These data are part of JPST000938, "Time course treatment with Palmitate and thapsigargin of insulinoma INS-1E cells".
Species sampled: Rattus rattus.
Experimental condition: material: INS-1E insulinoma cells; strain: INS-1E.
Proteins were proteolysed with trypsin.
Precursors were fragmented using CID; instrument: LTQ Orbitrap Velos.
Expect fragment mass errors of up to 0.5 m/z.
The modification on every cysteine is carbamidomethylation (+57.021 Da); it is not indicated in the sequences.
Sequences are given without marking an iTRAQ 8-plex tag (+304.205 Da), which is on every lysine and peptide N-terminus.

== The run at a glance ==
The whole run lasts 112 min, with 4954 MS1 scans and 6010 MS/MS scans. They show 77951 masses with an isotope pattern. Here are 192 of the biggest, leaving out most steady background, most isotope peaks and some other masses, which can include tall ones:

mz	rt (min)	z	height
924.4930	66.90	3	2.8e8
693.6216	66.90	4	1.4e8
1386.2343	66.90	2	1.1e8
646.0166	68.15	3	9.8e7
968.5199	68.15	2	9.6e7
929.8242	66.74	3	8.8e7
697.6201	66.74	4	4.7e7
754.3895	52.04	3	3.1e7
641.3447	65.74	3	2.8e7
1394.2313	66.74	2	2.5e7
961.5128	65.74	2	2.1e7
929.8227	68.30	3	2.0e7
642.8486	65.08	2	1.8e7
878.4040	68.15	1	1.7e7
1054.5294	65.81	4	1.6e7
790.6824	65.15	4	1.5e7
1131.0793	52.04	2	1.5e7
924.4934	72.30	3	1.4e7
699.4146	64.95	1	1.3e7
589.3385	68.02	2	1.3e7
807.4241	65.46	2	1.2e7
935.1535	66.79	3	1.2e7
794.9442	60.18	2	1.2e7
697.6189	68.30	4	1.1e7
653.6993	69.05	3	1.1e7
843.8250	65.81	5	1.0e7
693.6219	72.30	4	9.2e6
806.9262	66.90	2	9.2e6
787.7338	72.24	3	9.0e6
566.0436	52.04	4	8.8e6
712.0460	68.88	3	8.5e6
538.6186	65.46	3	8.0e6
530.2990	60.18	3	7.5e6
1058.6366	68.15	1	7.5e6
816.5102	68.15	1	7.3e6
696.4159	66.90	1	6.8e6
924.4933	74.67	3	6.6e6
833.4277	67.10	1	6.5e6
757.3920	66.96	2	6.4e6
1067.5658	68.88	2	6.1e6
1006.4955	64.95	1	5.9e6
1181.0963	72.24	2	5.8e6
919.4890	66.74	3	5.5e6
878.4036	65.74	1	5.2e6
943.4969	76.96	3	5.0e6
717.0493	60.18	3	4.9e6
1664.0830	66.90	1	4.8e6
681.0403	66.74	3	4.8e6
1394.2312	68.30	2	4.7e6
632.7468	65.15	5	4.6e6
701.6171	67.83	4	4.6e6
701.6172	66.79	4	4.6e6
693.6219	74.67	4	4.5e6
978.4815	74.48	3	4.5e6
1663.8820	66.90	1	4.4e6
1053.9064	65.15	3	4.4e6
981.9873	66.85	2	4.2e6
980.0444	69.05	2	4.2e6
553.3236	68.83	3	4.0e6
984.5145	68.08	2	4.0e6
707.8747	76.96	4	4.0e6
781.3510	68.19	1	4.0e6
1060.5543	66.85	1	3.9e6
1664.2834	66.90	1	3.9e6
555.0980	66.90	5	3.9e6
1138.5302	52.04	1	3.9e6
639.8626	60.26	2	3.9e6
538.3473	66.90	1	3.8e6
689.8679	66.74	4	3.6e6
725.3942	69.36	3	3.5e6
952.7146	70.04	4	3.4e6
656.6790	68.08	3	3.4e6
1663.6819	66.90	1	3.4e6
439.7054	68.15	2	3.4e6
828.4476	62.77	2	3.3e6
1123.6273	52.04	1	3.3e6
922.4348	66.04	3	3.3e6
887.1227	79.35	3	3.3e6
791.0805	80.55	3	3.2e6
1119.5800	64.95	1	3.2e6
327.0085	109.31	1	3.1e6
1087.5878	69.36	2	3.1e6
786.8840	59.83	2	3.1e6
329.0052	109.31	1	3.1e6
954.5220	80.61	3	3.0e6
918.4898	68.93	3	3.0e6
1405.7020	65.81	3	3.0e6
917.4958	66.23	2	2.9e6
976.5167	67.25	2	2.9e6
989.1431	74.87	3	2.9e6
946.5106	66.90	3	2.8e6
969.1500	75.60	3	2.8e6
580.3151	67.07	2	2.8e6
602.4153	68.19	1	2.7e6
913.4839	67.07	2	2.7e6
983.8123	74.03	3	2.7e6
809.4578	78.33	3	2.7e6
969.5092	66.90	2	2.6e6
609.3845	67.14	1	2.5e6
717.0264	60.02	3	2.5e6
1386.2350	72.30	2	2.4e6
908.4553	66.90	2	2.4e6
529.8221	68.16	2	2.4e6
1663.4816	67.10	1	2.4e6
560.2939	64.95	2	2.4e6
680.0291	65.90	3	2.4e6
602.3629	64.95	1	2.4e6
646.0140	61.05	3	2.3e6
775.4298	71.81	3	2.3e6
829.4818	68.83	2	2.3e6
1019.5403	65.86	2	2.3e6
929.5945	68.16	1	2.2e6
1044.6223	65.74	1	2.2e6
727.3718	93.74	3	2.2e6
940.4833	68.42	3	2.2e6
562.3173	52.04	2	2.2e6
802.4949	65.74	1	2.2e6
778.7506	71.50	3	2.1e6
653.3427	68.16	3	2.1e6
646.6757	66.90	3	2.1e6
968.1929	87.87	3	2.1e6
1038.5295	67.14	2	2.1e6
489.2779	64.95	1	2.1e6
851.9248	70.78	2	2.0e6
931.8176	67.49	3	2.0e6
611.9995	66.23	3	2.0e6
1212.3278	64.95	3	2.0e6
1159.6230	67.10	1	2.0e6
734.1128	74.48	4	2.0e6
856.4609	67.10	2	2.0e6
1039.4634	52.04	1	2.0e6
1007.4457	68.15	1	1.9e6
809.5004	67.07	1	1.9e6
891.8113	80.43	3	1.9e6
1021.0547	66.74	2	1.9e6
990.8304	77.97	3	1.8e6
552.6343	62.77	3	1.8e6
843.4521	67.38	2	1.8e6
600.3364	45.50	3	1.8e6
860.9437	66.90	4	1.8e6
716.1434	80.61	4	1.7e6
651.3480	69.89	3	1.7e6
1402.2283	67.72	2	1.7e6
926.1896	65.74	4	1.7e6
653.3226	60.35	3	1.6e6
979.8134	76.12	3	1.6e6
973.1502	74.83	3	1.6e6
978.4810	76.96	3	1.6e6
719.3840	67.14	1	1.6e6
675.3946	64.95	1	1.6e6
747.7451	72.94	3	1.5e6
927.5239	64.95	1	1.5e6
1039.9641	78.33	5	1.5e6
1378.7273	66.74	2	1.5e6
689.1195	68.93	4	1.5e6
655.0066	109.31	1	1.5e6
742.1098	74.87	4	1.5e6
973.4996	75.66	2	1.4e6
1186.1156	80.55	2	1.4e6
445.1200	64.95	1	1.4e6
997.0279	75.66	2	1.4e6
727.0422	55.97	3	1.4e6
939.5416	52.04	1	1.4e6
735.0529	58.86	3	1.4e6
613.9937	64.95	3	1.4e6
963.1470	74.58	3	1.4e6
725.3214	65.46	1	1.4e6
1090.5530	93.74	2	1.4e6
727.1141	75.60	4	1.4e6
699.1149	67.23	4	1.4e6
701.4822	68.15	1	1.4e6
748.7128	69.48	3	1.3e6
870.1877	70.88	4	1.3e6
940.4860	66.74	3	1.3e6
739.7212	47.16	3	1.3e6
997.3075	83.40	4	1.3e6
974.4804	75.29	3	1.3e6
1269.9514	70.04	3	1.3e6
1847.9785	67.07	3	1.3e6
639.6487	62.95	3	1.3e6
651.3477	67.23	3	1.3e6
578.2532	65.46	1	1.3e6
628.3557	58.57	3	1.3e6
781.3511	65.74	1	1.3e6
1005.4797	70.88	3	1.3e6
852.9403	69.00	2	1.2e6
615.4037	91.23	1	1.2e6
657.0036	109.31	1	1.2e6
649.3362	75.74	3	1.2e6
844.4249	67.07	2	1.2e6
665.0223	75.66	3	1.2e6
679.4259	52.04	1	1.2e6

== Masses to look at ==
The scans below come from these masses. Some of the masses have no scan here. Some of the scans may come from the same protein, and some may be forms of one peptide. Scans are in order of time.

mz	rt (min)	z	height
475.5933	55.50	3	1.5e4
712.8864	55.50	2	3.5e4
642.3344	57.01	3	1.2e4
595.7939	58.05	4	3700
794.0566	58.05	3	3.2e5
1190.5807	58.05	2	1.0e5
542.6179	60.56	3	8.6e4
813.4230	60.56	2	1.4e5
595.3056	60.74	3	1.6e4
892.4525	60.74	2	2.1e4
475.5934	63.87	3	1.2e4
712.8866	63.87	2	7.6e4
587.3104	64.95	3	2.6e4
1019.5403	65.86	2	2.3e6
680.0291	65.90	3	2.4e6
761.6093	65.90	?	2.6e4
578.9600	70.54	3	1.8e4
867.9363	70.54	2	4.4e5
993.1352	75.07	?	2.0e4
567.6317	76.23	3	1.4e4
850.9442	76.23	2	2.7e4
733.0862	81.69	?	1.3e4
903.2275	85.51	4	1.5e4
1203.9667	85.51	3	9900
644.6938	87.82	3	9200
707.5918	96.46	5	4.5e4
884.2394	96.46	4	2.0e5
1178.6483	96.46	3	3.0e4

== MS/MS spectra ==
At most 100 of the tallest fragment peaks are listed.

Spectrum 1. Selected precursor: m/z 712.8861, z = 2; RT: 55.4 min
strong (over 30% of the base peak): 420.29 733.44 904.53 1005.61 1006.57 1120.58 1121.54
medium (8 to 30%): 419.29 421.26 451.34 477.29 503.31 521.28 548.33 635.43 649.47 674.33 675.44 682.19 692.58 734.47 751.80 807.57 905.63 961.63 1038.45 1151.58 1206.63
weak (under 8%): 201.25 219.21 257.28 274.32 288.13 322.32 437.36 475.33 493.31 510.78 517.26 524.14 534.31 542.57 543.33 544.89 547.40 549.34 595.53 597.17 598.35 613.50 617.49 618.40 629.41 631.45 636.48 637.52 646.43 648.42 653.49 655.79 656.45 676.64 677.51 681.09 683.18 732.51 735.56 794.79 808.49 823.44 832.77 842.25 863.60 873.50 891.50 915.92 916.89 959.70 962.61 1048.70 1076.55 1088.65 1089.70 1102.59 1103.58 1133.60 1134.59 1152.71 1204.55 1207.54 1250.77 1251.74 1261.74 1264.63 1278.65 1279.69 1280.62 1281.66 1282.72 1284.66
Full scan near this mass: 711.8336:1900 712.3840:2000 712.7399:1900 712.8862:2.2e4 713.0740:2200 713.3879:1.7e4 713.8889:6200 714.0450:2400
Sequence: DTPDGTFLVR
Confidence: high
Source protein: Phosphatidylinositol 3-kinase regulatory subunit beta (Pik3r2, Q63788, Rattus norvegicus)
Annotation: 274.32 y2 | 534.31 y4 | 635.43 y5 | 692.58 y6 | 807.57 y7 | 904.53 y8 | 1005.61 y9 | 420.29 b1 | 521.28 b2 | 733.44 b4 | 891.50 b6 | 1038.45 b7 | 1151.58 b8 | 1250.77 b9 | 257.28 y2-NH3 | 617.49 y5-H2O | 503.31 b2-H2O | 873.50 b6-H2O | 1133.60 b8-H2O | 493.31 a2 | 421.26 b1 isotope | 636.48 y5 isotope | 734.47 b4 isotope | 808.49 y7 isotope | 905.63 y8 isotope | 1006.57 y9 isotope | 1152.71 b8 isotope | 1251.74 b9 isotope

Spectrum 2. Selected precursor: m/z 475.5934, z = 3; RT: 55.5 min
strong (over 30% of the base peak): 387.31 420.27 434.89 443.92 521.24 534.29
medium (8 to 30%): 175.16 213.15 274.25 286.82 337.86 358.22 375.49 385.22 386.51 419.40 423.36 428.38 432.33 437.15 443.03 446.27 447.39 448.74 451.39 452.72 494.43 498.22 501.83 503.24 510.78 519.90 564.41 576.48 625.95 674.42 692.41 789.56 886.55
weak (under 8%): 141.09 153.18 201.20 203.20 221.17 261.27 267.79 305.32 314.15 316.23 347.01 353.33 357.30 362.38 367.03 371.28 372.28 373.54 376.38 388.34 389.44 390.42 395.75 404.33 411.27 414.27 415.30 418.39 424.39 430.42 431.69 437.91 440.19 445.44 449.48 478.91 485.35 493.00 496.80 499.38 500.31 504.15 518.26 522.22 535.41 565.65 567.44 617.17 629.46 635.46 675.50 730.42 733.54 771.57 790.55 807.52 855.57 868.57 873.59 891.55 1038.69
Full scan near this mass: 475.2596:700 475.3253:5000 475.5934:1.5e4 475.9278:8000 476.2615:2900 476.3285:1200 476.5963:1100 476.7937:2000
Same neutral mass as scan 1, at another charge and at about the same time. Shared peaks include scan 1's b1, b2, b6, y2, y4, y5, y6 and y7.
Sequence: DTPDGTFLVR
Confidence: high
Source protein: Phosphatidylinositol 3-kinase regulatory subunit beta (Pik3r2, Q63788, Rattus norvegicus)
Annotation: 175.16 y1 | 274.25 y2 | 387.31 y3 | 534.29 y4 | 635.46 y5 | 692.41 y6 | 807.52 y7 | 404.33 y7++ | 452.72 y8++ | 420.27 b1 | 521.24 b2 | 891.55 b6 | 446.27 b6++ | 519.90 b7++ | 576.48 b8++ | 625.95 b9++ | 674.42 y6-H2O | 337.86 y6-H2O++ | 443.92 y8-H2O++ | 494.43 y9-H2O++ | 510.78 b7-H2O++ | 503.24 y9++ or b2-H2O | 388.34 y3 isotope | 522.22 b2 isotope | 535.41 y4 isotope | 675.50 y6-H2O isotope

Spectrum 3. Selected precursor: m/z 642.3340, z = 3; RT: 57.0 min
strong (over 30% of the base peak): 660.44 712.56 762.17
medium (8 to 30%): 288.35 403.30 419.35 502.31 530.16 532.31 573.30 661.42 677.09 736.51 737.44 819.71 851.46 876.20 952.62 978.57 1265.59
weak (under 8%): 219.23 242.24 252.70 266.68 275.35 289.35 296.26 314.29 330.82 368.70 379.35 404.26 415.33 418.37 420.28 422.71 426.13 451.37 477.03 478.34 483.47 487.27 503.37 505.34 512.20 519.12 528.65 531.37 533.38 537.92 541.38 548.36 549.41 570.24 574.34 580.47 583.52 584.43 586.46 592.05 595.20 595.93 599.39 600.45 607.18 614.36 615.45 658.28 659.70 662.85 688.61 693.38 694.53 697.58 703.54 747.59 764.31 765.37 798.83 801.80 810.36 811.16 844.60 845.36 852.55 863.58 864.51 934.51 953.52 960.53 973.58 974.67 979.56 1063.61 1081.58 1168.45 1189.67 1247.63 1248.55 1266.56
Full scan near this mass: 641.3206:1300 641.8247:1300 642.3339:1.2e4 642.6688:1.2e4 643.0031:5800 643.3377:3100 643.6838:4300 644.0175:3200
Sequence: NIQPSETDYAVDIR
Confidence: high
Source protein: UDP-glucose:glycoprotein glucosyltransferase 1 (Uggt1, Q9JLA3, Rattus norvegicus)
Annotation: 288.35 y2 | 403.30 y3 | 502.31 y4 | 573.30 y5 | 736.51 y6 | 851.46 y7 | 952.62 y8 | 1081.58 y9 | 541.38 y9++ | 1265.59 y11 | 697.58 y12++ | 419.35 b1 | 660.44 b3 | 844.60 b5 | 973.58 b6 | 1189.67 b8 | 677.09 b9++ | 712.56 b10++ | 762.17 b11++ | 819.71 b12++ | 876.20 b13++ | 532.31 b2 or y9-H2O++ | 404.26 y3 isotope | 420.28 b1 isotope | 503.37 y4 isotope | 574.34 y5 isotope | 661.42 b3 isotope | 737.44 y6 isotope | 852.55 y7 isotope | 953.52 y8 isotope | 974.67 b6 isotope | 1266.56 y11 isotope

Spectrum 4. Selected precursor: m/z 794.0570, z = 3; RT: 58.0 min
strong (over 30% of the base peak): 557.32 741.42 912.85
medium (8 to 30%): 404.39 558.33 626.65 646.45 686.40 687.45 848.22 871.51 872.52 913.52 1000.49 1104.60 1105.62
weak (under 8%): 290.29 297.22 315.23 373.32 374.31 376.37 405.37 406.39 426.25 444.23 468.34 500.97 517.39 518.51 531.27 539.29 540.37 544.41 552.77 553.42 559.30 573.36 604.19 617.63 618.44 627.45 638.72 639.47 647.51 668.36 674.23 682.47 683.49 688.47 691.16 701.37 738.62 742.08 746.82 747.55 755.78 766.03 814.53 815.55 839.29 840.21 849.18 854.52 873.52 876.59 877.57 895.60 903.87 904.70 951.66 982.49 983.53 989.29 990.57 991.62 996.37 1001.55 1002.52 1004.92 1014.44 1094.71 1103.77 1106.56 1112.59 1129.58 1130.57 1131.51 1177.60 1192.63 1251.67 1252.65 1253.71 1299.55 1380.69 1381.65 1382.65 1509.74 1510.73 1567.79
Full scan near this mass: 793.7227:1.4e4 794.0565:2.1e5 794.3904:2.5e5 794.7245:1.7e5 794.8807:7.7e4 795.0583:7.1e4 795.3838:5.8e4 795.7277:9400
Sequence: VLETENNFEEGQEPSPTR
Confidence: high
Source protein: Microtubule-actin cross-linking factor 1 (Macf1, D3ZHV2, Rattus norvegicus)
Annotation: 373.32 y3 | 557.32 y5 | 686.40 y6 | 814.53 y7 | 871.51 y8 | 1000.49 y9 | 1129.58 y10 | 404.39 b1 | 517.39 b2 | 646.45 b3 | 747.55 b4 | 876.59 b5 | 990.57 b6 | 1104.60 b7 | 1251.67 b8 | 626.65 b8++ | 1380.69 b9 | 1509.74 b10 | 848.22 b12++ | 912.85 b13++ | 539.29 y5-H2O | 854.52 y8-NH3 | 374.31 y3 isotope | 405.37 b1 isotope | 518.51 b2 isotope | 540.37 y5-H2O isotope | 558.33 y5 isotope | 647.51 b3 isotope | 687.45 y6 isotope | 872.52 y8 isotope | 877.57 b5 isotope | 991.62 b6 isotope | 1252.65 b8 isotope

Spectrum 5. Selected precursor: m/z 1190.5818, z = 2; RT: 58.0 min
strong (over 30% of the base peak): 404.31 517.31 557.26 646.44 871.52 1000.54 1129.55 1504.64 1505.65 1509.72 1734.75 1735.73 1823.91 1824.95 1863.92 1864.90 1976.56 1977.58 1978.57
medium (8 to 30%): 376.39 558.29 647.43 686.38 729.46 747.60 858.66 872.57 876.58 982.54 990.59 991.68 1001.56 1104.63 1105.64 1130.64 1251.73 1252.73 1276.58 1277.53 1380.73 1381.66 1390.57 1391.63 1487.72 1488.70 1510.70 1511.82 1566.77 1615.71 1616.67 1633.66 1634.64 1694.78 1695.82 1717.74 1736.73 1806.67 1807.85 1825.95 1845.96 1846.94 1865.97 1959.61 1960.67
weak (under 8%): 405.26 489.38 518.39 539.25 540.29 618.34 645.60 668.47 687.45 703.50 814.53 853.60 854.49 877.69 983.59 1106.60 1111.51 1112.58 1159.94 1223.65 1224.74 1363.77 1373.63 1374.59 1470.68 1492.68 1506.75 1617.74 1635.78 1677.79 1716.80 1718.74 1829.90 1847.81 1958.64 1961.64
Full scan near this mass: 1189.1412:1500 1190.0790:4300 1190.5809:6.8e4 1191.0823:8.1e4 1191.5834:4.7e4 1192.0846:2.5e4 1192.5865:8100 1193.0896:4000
The same neutral mass as scan 4, in a different charge state and at about the same time. Recurring here: scan 4's b9, b10, y5, y6, y7, y8, y9 and y10.
Sequence: VLETENNFEEGQEPSPTR
Confidence: high
Source protein: Microtubule-actin cross-linking factor 1 (Macf1, D3ZHV2, Rattus norvegicus)
Annotation: 557.26 y5 | 686.38 y6 | 814.53 y7 | 871.52 y8 | 1000.54 y9 | 1129.55 y10 | 1276.58 y11 | 1390.57 y12 | 1504.64 y13 | 1633.66 y14 | 1734.75 y15 | 1863.92 y16 | 404.31 b1 | 517.31 b2 | 646.44 b3 | 747.60 b4 | 876.58 b5 | 990.59 b6 | 1104.63 b7 | 1251.73 b8 | 1380.73 b9 | 1509.72 b10 | 1566.77 b11 | 1694.78 b12 | 1823.91 b13 | 539.25 y5-H2O | 668.47 y6-H2O | 854.49 y8-NH3 | 982.54 y9-H2O | 1111.51 y10-H2O | 1112.58 y10-NH3 | 1373.63 y12-NH3 | 1487.72 y13-NH3 | 1615.71 y14-H2O | 1616.67 y14-NH3 | 1716.80 y15-H2O | 1717.74 y15-NH3 | 729.46 b4-H2O | 1363.77 b9-NH3 | 1492.68 b10-NH3 | 1677.79 b12-NH3 | 376.39 a1 | 489.38 a2 | 618.34 a3 | 1223.65 a8 | 405.26 b1 isotope | 518.39 b2 isotope | 558.29 y5 isotope | 647.43 b3 isotope | 687.45 y6 isotope | 872.57 y8 isotope | 877.69 b5 isotope | 983.59 y9-H2O isotope | 991.68 b6 isotope | 1001.56 y9 isotope | 1105.64 b7 isotope | 1130.64 y10 isotope | 1252.73 b8 isotope | 1277.53 y11 isotope | 1381.66 b9 isotope | 1391.63 y12 isotope | 1488.70 y13-NH3 isotope | 1505.65 y13 isotope | 1510.70 b10 isotope | 1617.74 y14-NH3 isotope | 1634.64 y14 isotope | 1695.82 b12 isotope | 1718.74 y15-NH3 isotope | 1735.73 y15 isotope | 1824.95 b13 isotope | 1864.90 y16 isotope

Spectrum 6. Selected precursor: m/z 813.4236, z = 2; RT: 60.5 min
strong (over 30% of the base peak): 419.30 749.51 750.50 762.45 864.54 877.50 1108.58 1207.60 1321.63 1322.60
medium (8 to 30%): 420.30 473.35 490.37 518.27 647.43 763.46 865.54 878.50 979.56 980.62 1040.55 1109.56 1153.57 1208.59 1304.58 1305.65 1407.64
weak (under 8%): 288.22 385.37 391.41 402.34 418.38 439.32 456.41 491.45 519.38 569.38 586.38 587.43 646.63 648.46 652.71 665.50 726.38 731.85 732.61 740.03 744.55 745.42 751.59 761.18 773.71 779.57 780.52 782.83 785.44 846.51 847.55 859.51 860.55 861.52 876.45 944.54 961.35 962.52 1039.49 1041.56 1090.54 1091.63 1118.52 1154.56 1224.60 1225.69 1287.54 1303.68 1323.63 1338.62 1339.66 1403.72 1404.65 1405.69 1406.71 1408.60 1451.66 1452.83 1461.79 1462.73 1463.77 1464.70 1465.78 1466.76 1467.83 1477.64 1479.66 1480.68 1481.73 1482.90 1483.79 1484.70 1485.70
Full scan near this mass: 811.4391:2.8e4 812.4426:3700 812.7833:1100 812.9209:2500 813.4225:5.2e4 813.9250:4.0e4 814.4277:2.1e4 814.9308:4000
Sequence: NVEDDYIANLR
Confidence: high
Source protein: DnaJ (Hsp40) homolog, subfamily B, member 12 (Dnajb12, Q5FVC4, Rattus norvegicus)
Annotation: 288.22 y2 | 402.34 y3 | 473.35 y4 | 586.38 y5 | 749.51 y6 | 864.54 y7 | 979.56 y8 | 1108.58 y9 | 1207.60 y10 | 419.30 b1 | 518.27 b2 | 647.43 b3 | 762.45 b4 | 877.50 b5 | 1040.55 b6 | 1153.57 b7 | 1224.60 b8 | 1338.62 b9 | 385.37 y3-NH3 | 456.41 y4-NH3 | 569.38 y5-NH3 | 846.51 y7-H2O | 847.55 y7-NH3 | 1090.54 y9-H2O | 745.42 b4-NH3 | 859.51 b5-H2O | 1321.63 b9-NH3 | 391.41 a1 | 490.37 a2 | 420.30 b1 isotope | 519.38 b2 isotope | 587.43 y5 isotope | 648.46 b3 isotope | 750.50 y6 isotope | 763.46 b4 isotope | 865.54 y7 isotope | 878.50 b5 isotope | 980.62 y8 isotope | 1041.56 b6 isotope | 1109.56 y9 isotope | 1154.56 b7 isotope | 1208.59 y10 isotope | 1225.69 b8 isotope | 1322.60 b9-NH3 isotope | 1339.66 b9 isotope

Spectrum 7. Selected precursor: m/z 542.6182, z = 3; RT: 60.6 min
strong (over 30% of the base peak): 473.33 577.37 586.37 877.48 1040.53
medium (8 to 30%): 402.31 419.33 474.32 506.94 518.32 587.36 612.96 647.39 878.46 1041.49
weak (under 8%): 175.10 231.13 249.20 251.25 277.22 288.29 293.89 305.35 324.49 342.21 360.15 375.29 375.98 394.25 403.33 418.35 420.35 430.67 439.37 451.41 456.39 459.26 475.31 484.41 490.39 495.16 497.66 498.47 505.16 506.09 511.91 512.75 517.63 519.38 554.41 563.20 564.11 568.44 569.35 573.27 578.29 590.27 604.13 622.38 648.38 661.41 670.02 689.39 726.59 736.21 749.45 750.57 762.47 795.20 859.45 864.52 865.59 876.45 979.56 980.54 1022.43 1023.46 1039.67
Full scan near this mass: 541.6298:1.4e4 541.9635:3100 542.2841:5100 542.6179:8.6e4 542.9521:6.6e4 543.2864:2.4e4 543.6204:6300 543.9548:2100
Same neutral mass as scan 6, at another charge and at about the same time. The peaks in common include scan 6's b6, y2, y3, y4, y5, y6, y7 and y8.
Sequence: NVEDDYIANLR
Confidence: high
Source protein: DnaJ (Hsp40) homolog, subfamily B, member 12 (Dnajb12, Q5FVC4, Rattus norvegicus)
Annotation: 288.29 y2 | 402.31 y3 | 473.33 y4 | 586.37 y5 | 293.89 y5++ | 749.45 y6 | 375.29 y6++ | 864.52 y7 | 979.56 y8 | 419.33 b1 | 518.32 b2 | 647.39 b3 | 762.47 b4 | 877.48 b5 | 439.37 b5++ | 1040.53 b6 | 577.37 b7++ | 612.96 b8++ | 670.02 b9++ | 726.59 b10++ | 456.39 y4-NH3 | 1022.43 b6-H2O | 511.91 b6-H2O++ | 403.33 y3 isotope | 420.35 b1 isotope | 474.32 y4 isotope | 519.38 b2 isotope | 587.36 y5 isotope | 648.38 b3 isotope | 750.57 y6 isotope | 865.59 y7 isotope | 878.46 b5 isotope | 980.54 y8 isotope | 1023.46 b6-H2O isotope | 1041.49 b6 isotope

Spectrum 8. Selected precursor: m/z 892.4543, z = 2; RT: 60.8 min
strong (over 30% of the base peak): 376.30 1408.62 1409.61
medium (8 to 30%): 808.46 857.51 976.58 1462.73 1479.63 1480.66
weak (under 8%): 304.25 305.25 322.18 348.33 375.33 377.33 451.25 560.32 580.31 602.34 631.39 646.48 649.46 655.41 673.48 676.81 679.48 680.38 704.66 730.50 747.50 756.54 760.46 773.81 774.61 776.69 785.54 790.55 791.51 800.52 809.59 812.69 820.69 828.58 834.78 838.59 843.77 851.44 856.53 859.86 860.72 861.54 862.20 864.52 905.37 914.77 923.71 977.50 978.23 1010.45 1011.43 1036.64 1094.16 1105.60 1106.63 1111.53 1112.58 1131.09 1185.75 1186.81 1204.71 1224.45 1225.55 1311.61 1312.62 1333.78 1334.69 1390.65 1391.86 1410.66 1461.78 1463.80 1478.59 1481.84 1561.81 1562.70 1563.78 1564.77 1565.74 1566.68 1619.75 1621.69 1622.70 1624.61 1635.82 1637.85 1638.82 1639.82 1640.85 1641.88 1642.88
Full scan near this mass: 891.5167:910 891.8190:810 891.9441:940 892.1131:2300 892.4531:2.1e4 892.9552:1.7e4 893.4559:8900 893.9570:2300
Sequence: APSLTSDEVEEFR
Confidence: high
Source protein: ATP-dependent RNA helicase (Ddx10, D3ZBY5, Rattus norvegicus)
Annotation: 322.18 y2 | 451.25 y3 | 679.48 y5 | 808.46 y6 | 1010.45 y8 | 1111.53 y9 | 1311.61 y11 | 1408.62 y12 | 376.30 b1 | 673.48 b4 | 774.61 b5 | 861.54 b6 | 976.58 b7 | 1105.60 b8 | 1204.71 b9 | 1333.78 b10 | 1462.73 b11 | 304.25 y2-H2O | 790.55 y6-H2O | 1390.65 y12-H2O | 348.33 a1 | 377.33 b1 isotope | 680.38 y5 isotope | 791.51 y6-H2O isotope | 809.59 y6 isotope | 977.50 b7 isotope | 1011.43 y8 isotope | 1106.63 b8 isotope | 1112.58 y9 isotope | 1312.62 y11 isotope | 1334.69 b10 isotope | 1409.61 y12 isotope | 1463.80 b11 isotope

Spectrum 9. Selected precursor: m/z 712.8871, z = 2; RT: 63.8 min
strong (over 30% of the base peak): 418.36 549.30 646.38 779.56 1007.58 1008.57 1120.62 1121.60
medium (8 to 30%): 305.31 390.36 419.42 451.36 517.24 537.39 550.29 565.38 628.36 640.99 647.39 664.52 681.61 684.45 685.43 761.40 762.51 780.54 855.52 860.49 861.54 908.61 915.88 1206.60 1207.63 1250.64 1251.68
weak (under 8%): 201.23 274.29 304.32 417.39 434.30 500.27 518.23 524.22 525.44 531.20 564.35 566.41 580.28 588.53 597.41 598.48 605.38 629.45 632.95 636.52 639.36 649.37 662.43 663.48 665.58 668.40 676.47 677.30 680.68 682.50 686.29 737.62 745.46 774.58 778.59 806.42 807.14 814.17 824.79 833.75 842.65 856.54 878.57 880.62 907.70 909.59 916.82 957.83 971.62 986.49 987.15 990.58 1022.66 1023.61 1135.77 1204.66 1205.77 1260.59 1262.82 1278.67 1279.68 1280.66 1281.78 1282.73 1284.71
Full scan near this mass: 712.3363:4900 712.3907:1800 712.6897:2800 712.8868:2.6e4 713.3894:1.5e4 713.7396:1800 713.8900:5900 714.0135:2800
Sequence: LFVDENLDR
Confidence: high
Source protein: Nucleolar protein 4-like (Nol4l, A0ABK0LMK3, Rattus norvegicus)
Annotation: 517.24 y4 | 646.38 y5 | 761.40 y6 | 860.49 y7 | 1007.58 y8 | 418.36 b1 | 565.38 b2 | 664.52 b3 | 779.56 b4 | 908.61 b5 | 1022.66 b6 | 1135.77 b7 | 1250.64 b8 | 500.27 y4-NH3 | 628.36 y5-H2O | 990.58 y8-NH3 | 390.36 a1 | 537.39 a2 | 636.52 a3 | 880.62 a5 | 419.42 b1 isotope | 518.23 y4 isotope | 566.41 b2 isotope | 647.39 y5 isotope | 665.58 b3 isotope | 762.51 y6 isotope | 780.54 b4 isotope | 861.54 y7 isotope | 909.59 b5 isotope | 1008.57 y8 isotope | 1251.68 b8 isotope

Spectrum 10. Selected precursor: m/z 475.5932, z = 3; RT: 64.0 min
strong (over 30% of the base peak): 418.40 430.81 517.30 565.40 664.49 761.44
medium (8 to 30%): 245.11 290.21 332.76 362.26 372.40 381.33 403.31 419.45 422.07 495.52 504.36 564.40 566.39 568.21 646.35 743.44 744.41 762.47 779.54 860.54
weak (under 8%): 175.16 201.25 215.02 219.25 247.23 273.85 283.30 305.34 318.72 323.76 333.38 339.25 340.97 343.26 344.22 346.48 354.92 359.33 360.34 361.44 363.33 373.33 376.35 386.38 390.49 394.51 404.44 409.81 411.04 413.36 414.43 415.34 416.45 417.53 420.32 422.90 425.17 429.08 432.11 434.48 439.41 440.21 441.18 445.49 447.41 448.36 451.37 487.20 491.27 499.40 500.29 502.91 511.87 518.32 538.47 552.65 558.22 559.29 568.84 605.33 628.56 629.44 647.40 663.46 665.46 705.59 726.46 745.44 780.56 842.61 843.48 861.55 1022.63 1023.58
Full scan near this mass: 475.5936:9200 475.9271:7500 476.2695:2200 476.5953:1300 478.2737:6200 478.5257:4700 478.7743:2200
The same neutral mass as scan 9, in a different charge state and at about the same time. Shared peaks include that scan's b2, b3, b4, b6, y4, y5, y6 and y7.
Sequence: LFVDENLDR
Confidence: high
Source protein: Nucleolar protein 4-like (Nol4l, A0ABK0LMK3, Rattus norvegicus)
Annotation: 175.16 y1 | 290.21 y2 | 403.31 y3 | 517.30 y4 | 646.35 y5 | 323.76 y5++ | 761.44 y6 | 860.54 y7 | 430.81 y7++ | 504.36 y8++ | 418.40 b1 | 565.40 b2 | 664.49 b3 | 332.76 b3++ | 779.54 b4 | 1022.63 b6 | 511.87 b6++ | 568.21 b7++ | 743.44 y6-H2O | 744.41 y6-NH3 | 372.40 y6-H2O++ | 495.52 y8-H2O++ | 381.33 y6++ or b4-H2O++ | 404.44 y3 isotope | 419.45 b1 isotope | 518.32 y4 isotope | 566.39 b2 isotope | 647.40 y5 isotope | 665.46 b3 isotope | 745.44 y6-NH3 isotope | 762.47 y6 isotope | 780.56 b4 isotope | 861.55 y7 isotope | 1023.58 b6 isotope

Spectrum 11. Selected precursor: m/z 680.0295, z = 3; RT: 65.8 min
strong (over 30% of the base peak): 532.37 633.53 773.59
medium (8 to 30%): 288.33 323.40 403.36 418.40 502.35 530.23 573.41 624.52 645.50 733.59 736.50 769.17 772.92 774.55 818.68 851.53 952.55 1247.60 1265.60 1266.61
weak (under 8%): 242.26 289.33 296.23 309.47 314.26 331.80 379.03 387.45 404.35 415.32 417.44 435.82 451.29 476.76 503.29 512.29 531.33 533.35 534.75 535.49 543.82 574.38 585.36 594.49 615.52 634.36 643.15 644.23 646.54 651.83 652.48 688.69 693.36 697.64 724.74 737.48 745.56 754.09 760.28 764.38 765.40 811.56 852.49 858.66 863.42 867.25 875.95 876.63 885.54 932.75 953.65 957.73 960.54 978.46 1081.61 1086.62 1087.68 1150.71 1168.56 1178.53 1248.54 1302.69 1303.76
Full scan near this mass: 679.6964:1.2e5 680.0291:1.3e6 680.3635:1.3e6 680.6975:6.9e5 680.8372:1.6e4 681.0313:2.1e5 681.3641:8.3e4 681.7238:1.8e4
Compared with scan 3, the neutral mass is about 113.09 Da heavier. The peaks in common include scan 3's y4, y5, y6, y7, y8, y9, y11 and y12++. Shifted by that mass: scan 3's b1 to 532.37 (b2 here), b3 to 773.59 (b4 here), b5 to 957.73 (b6 here), b6 to 1086.62 (b7 here), b8 to 1302.69 (b9 here).
Sequence: LNIQPSETDYAVDIR
Confidence: high
Source protein: UDP-glucose:glycoprotein glucosyltransferase 1 (Uggt1, Q9JLA3, Rattus norvegicus)
Annotation: 288.33 y2 | 403.36 y3 | 502.35 y4 | 573.41 y5 | 736.50 y6 | 851.53 y7 | 952.55 y8 | 1081.61 y9 | 1265.60 y11 | 633.53 y11++ | 697.64 y12++ | 418.40 b1 | 532.37 b2 | 645.50 b3 | 323.40 b3++ | 773.59 b4 | 957.73 b6 | 1086.62 b7 | 543.82 b7++ | 594.49 b8++ | 1302.69 b9 | 651.83 b9++ | 733.59 b10++ | 769.17 b11++ | 818.68 b12++ | 875.95 b13++ | 932.75 b14++ | 624.52 y11-H2O++ | 404.35 y3 isotope | 503.29 y4 isotope | 533.35 b2 isotope | 574.38 y5 isotope | 646.54 b3 isotope | 737.48 y6 isotope | 774.55 b4 isotope | 852.49 y7 isotope | 953.65 y8 isotope | 1087.68 b7 isotope | 1266.61 y11 isotope | 1303.76 b9 isotope

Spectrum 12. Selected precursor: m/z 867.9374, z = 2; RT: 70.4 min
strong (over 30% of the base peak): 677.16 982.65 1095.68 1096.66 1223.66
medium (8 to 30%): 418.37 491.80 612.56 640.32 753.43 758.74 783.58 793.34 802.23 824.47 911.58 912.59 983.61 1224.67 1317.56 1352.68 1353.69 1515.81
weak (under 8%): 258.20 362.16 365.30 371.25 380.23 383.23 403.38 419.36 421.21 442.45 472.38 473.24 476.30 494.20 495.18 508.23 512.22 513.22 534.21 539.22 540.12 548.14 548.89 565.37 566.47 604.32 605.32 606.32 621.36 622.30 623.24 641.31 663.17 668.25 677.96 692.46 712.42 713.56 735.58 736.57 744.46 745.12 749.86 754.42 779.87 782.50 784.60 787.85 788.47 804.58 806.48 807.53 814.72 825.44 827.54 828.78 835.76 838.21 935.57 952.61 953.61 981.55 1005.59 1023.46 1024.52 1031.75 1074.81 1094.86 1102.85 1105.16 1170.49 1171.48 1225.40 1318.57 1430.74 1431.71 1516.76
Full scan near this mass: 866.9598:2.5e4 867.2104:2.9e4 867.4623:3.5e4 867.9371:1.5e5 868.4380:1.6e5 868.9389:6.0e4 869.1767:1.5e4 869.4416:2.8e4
Sequence: LFM(ox)AQALQEYSN
Confidence: high
Source protein: Eukaryotic translation initiation factor 3 subunit H (Eif3h, Q6P9U8, Rattus norvegicus)
Annotation: 383.23 y3 | 512.22 y4 | 640.32 y5 | 753.43 y6 | 824.47 y7 | 952.61 y8 | 1023.46 y9 | 1170.49 y10 | 1317.56 y11 | 418.37 b1 | 565.37 b2 | 712.42 b3 | 783.58 b4 | 911.58 b5 | 982.65 b6 | 1095.68 b7 | 1223.66 b8 | 1352.68 b9 | 1515.81 b10 | 365.30 y3-H2O | 494.20 y4-H2O | 622.30 y5-H2O | 419.36 b1 isotope | 513.22 y4 isotope | 566.47 b2 isotope | 641.31 y5 isotope | 713.56 b3 isotope | 754.42 y6 isotope | 784.60 b4 isotope | 825.44 y7 isotope | 912.59 b5 isotope | 953.61 y8 isotope | 983.61 b6 isotope | 1024.52 y9 isotope | 1096.66 b7 isotope | 1171.48 y10 isotope | 1224.67 b8 isotope | 1318.57 y11 isotope | 1353.69 b9 isotope | 1516.76 b10 isotope

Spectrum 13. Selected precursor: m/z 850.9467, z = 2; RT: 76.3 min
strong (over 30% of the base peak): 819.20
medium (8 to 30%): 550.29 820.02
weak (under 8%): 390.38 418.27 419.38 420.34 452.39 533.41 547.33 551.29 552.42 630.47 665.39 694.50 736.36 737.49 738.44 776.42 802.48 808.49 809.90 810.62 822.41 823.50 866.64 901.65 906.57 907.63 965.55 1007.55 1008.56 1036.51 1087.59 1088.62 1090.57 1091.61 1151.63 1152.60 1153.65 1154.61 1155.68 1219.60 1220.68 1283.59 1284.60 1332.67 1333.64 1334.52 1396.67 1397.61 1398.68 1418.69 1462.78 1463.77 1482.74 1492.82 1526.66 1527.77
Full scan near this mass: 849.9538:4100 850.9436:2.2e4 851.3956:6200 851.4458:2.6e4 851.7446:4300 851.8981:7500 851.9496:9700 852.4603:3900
Sequence: LEM(ox)TAVADIFDR
Confidence: high
Source protein: Microtubule-actin cross-linking factor 1 (Macf1, D3ZHV2, Rattus norvegicus)
Annotation: 550.29 y4 | 736.36 y6 | 906.57 y8 | 1007.55 y9 | 1154.61 y10 | 1283.59 y11 | 418.27 b1 | 547.33 b2 | 694.50 b3 | 965.55 b6 | 1151.63 b8 | 1526.66 b11 | 419.38 b1 isotope | 551.29 y4 isotope | 907.63 y8 isotope | 1152.60 b8 isotope | 1155.68 y10 isotope | 1284.60 y11 isotope | 1527.77 b11 isotope

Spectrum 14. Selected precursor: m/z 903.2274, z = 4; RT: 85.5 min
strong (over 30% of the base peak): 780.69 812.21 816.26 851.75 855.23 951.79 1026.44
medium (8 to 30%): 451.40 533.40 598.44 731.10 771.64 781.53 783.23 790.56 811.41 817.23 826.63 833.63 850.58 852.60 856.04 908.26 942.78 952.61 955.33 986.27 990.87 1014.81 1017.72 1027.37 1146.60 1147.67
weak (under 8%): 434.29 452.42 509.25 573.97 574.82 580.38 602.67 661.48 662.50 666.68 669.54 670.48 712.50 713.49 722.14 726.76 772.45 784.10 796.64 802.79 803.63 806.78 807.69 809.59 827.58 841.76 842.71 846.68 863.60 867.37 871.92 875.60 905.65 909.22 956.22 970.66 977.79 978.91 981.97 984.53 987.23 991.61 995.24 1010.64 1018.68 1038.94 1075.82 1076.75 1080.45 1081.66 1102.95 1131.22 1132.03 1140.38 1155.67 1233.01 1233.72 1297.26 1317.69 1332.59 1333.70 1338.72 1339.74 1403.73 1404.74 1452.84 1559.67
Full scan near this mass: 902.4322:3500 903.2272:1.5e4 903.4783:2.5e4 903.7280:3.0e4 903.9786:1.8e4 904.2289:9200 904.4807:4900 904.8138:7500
Sequence: EVEQNLEGEQVAALSSGLIQEALANNM(ox)K
Confidence: high
Source protein: Microtubule-actin cross-linking factor 1 (Macf1, D3ZHV2, Rattus norvegicus)
Annotation: 451.40 y1 | 598.44 y2 | 712.50 y3 | 826.63 y4 | 1010.64 y6 | 1081.66 y7 | 1338.72 y9 | 783.23 y11++ | 811.41 y12++ | 855.23 y13++ | 955.33 y15++ | 990.87 y16++ | 1026.44 y17++ | 1075.82 y18++ | 1297.26 y22++ | 434.29 b1 | 533.40 b2 | 662.50 b3 | 790.56 b4 | 1146.60 b7 | 1332.59 b9 | 731.10 b10++ | 780.69 b11++ | 816.26 b12++ | 851.75 b13++ | 908.26 b14++ | 951.79 b15++ | 942.78 b15-H2O++ | 986.27 b16-H2O++ | 1014.81 b17-H2O++ | 452.42 y1 isotope | 827.58 y4 isotope | 1147.67 b7 isotope | 1333.70 b9 isotope | 1339.74 y9 isotope

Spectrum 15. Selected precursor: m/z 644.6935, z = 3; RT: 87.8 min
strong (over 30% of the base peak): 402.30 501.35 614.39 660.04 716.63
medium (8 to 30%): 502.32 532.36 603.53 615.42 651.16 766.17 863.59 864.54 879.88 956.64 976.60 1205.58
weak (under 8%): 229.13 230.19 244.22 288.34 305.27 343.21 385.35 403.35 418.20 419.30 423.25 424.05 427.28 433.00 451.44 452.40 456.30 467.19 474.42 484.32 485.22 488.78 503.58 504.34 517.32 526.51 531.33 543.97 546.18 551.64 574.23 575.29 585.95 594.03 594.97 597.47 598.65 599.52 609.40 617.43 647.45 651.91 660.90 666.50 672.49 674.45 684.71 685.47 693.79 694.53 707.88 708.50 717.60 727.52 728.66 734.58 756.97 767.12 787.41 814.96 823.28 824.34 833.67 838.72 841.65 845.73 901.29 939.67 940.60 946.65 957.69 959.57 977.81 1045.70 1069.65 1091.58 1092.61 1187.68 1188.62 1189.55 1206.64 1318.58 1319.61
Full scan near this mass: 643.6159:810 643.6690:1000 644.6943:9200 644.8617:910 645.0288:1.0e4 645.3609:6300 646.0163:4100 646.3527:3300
Sequence: NLN(deam)SEIDNILVNLR
Confidence: fairly high
Source protein: Trifunctional enzyme subunit alpha, mitochondrial (Hadha, Q64428, Rattus norvegicus)
Annotation: 288.34 y2 | 402.30 y3 | 501.35 y4 | 614.39 y5 | 727.52 y6 | 841.65 y7 | 956.64 y8 | 419.30 b1 | 532.36 b2 | 647.45 b3 | 734.58 b4 | 863.59 b5 | 976.60 b6 | 1091.58 b7 | 1205.58 b8 | 603.53 b8++ | 660.04 b9++ | 716.63 b10++ | 766.17 b11++ | 879.88 b13++ | 385.35 y3-NH3 | 597.47 y5-NH3 | 1188.62 b8-NH3 | 651.16 b9-H2O++ | 504.34 a2 | 403.35 y3 isotope | 502.32 y4 isotope | 615.42 y5 isotope | 728.66 y6 isotope | 864.54 b5 isotope | 957.69 y8 isotope | 1092.61 b7 isotope | 1189.55 b8-NH3 isotope | 1206.64 b8 isotope

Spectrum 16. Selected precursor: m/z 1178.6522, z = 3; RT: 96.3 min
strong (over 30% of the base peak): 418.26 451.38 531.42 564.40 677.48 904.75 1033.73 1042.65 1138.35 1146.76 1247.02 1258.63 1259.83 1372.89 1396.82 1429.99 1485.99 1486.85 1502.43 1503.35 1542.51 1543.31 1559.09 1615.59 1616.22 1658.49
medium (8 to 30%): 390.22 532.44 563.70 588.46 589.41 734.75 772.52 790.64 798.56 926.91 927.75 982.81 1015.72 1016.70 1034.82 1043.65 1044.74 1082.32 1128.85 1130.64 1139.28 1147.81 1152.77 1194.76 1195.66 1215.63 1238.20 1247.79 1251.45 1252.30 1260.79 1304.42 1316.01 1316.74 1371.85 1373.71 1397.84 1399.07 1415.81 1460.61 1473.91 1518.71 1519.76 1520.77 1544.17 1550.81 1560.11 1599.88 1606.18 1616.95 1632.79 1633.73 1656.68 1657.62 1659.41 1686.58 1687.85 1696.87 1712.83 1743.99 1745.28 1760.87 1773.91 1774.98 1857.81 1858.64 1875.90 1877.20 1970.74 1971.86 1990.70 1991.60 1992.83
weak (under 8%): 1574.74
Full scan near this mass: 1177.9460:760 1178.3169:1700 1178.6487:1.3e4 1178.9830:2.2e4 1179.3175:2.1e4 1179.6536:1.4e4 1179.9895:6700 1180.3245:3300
Sequence: IIGPLEDSELFNQDDFHLLENIILK
Confidence: high
Source protein: UDP-glucose:glycoprotein glucosyltransferase 1 (Uggt1, Q9JLA3, Rattus norvegicus)
Annotation: 451.38 y1 | 564.40 y2 | 677.48 y3 | 790.64 y4 | 904.75 y5 | 1033.73 y6 | 1146.76 y7 | 1259.83 y8 | 1396.82 y9 | 1773.91 y12 | 1082.32 y15++ | 1247.02 y18++ | 1304.42 y19++ | 1473.91 y22++ | 1502.43 y23++ | 1559.09 y24++ | 418.26 b1 | 531.42 b2 | 588.46 b3 | 798.56 b5 | 1042.65 b7 | 1258.63 b9 | 1371.85 b10 | 1518.71 b11 | 1632.79 b12 | 1760.87 b13 | 1875.90 b14 | 1138.35 b17++ | 1194.76 b18++ | 1251.45 b19++ | 1316.01 b20++ | 1372.89 b21++ | 1485.99 b23++ | 1542.51 b24++ | 390.22 a1 | 772.52 y4-H2O or y10++ | 532.44 b2 isotope | 589.41 b3 isotope | 1034.82 y6 isotope | 1043.65 b7 isotope | 1147.81 y7 isotope | 1260.79 y8 isotope | 1397.84 y9 isotope | 1519.76 b11 isotope | 1633.73 b12 isotope | 1774.98 y12 isotope

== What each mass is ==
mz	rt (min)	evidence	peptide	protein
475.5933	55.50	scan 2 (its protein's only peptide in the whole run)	DTPDGTFLVR	Pik3r2 (rests on one peptide)
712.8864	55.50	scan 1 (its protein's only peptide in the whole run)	DTPDGTFLVR	Pik3r2 (rests on one peptide)
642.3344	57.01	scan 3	NIQPSETDYAVDIR	Uggt1
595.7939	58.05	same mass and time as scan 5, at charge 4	VLETENNFEEGQEPSPTR	Macf1
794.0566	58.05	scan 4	VLETENNFEEGQEPSPTR	Macf1
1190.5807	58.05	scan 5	VLETENNFEEGQEPSPTR	Macf1
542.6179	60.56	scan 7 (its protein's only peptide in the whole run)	NVEDDYIANLR	Dnajb12 (rests on one peptide)
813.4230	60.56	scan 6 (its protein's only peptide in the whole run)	NVEDDYIANLR	Dnajb12 (rests on one peptide)
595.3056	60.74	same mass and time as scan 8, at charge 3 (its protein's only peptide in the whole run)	APSLTSDEVEEFR	Ddx10 (rests on one peptide)
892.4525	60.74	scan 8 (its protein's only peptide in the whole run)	APSLTSDEVEEFR	Ddx10 (rests on one peptide)
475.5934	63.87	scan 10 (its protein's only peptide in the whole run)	LFVDENLDR	Nol4l (rests on one peptide)
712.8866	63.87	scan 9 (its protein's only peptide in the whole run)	LFVDENLDR	Nol4l (rests on one peptide)
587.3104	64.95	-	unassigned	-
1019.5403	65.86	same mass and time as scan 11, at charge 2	LNIQPSETDYAVDIR	Uggt1
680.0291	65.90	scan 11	LNIQPSETDYAVDIR	Uggt1
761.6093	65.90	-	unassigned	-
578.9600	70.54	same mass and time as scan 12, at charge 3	LFM(ox)AQALQEYSN	Eif3h
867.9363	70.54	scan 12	LFM(ox)AQALQEYSN	Eif3h
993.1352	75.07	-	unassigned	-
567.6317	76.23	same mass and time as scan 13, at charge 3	LEM(ox)TAVADIFDR	Macf1
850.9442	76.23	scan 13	LEM(ox)TAVADIFDR	Macf1
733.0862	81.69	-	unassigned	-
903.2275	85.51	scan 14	EVEQNLEGEQVAALSSGLIQEALANNM(ox)K	Macf1
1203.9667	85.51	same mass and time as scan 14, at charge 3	EVEQNLEGEQVAALSSGLIQEALANNM(ox)K	Macf1
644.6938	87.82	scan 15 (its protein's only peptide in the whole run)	NLN(deam)SEIDNILVNLR	Hadha (rests on one peptide)
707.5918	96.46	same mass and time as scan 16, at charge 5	IIGPLEDSELFNQDDFHLLENIILK	Uggt1
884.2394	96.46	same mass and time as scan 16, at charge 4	IIGPLEDSELFNQDDFHLLENIILK	Uggt1
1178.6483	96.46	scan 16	IIGPLEDSELFNQDDFHLLENIILK	Uggt1

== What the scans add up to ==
- Scans 3, 11 and 16: 3 peptides of UDP-glucose:glycoprotein glucosyltransferase 1 (Uggt1, Q9JLA3, Rattus norvegicus). These scans cover residues 440-454 and 899-923 of its 1551 residues.
- Scans 4, 5, 13 and 14: 3 peptides of Microtubule-actin cross-linking factor 1 (Macf1, D3ZHV2, Rattus norvegicus). These scans cover residues 1882-1899, 2063-2090 and 5122-5133 of its 5430 residues.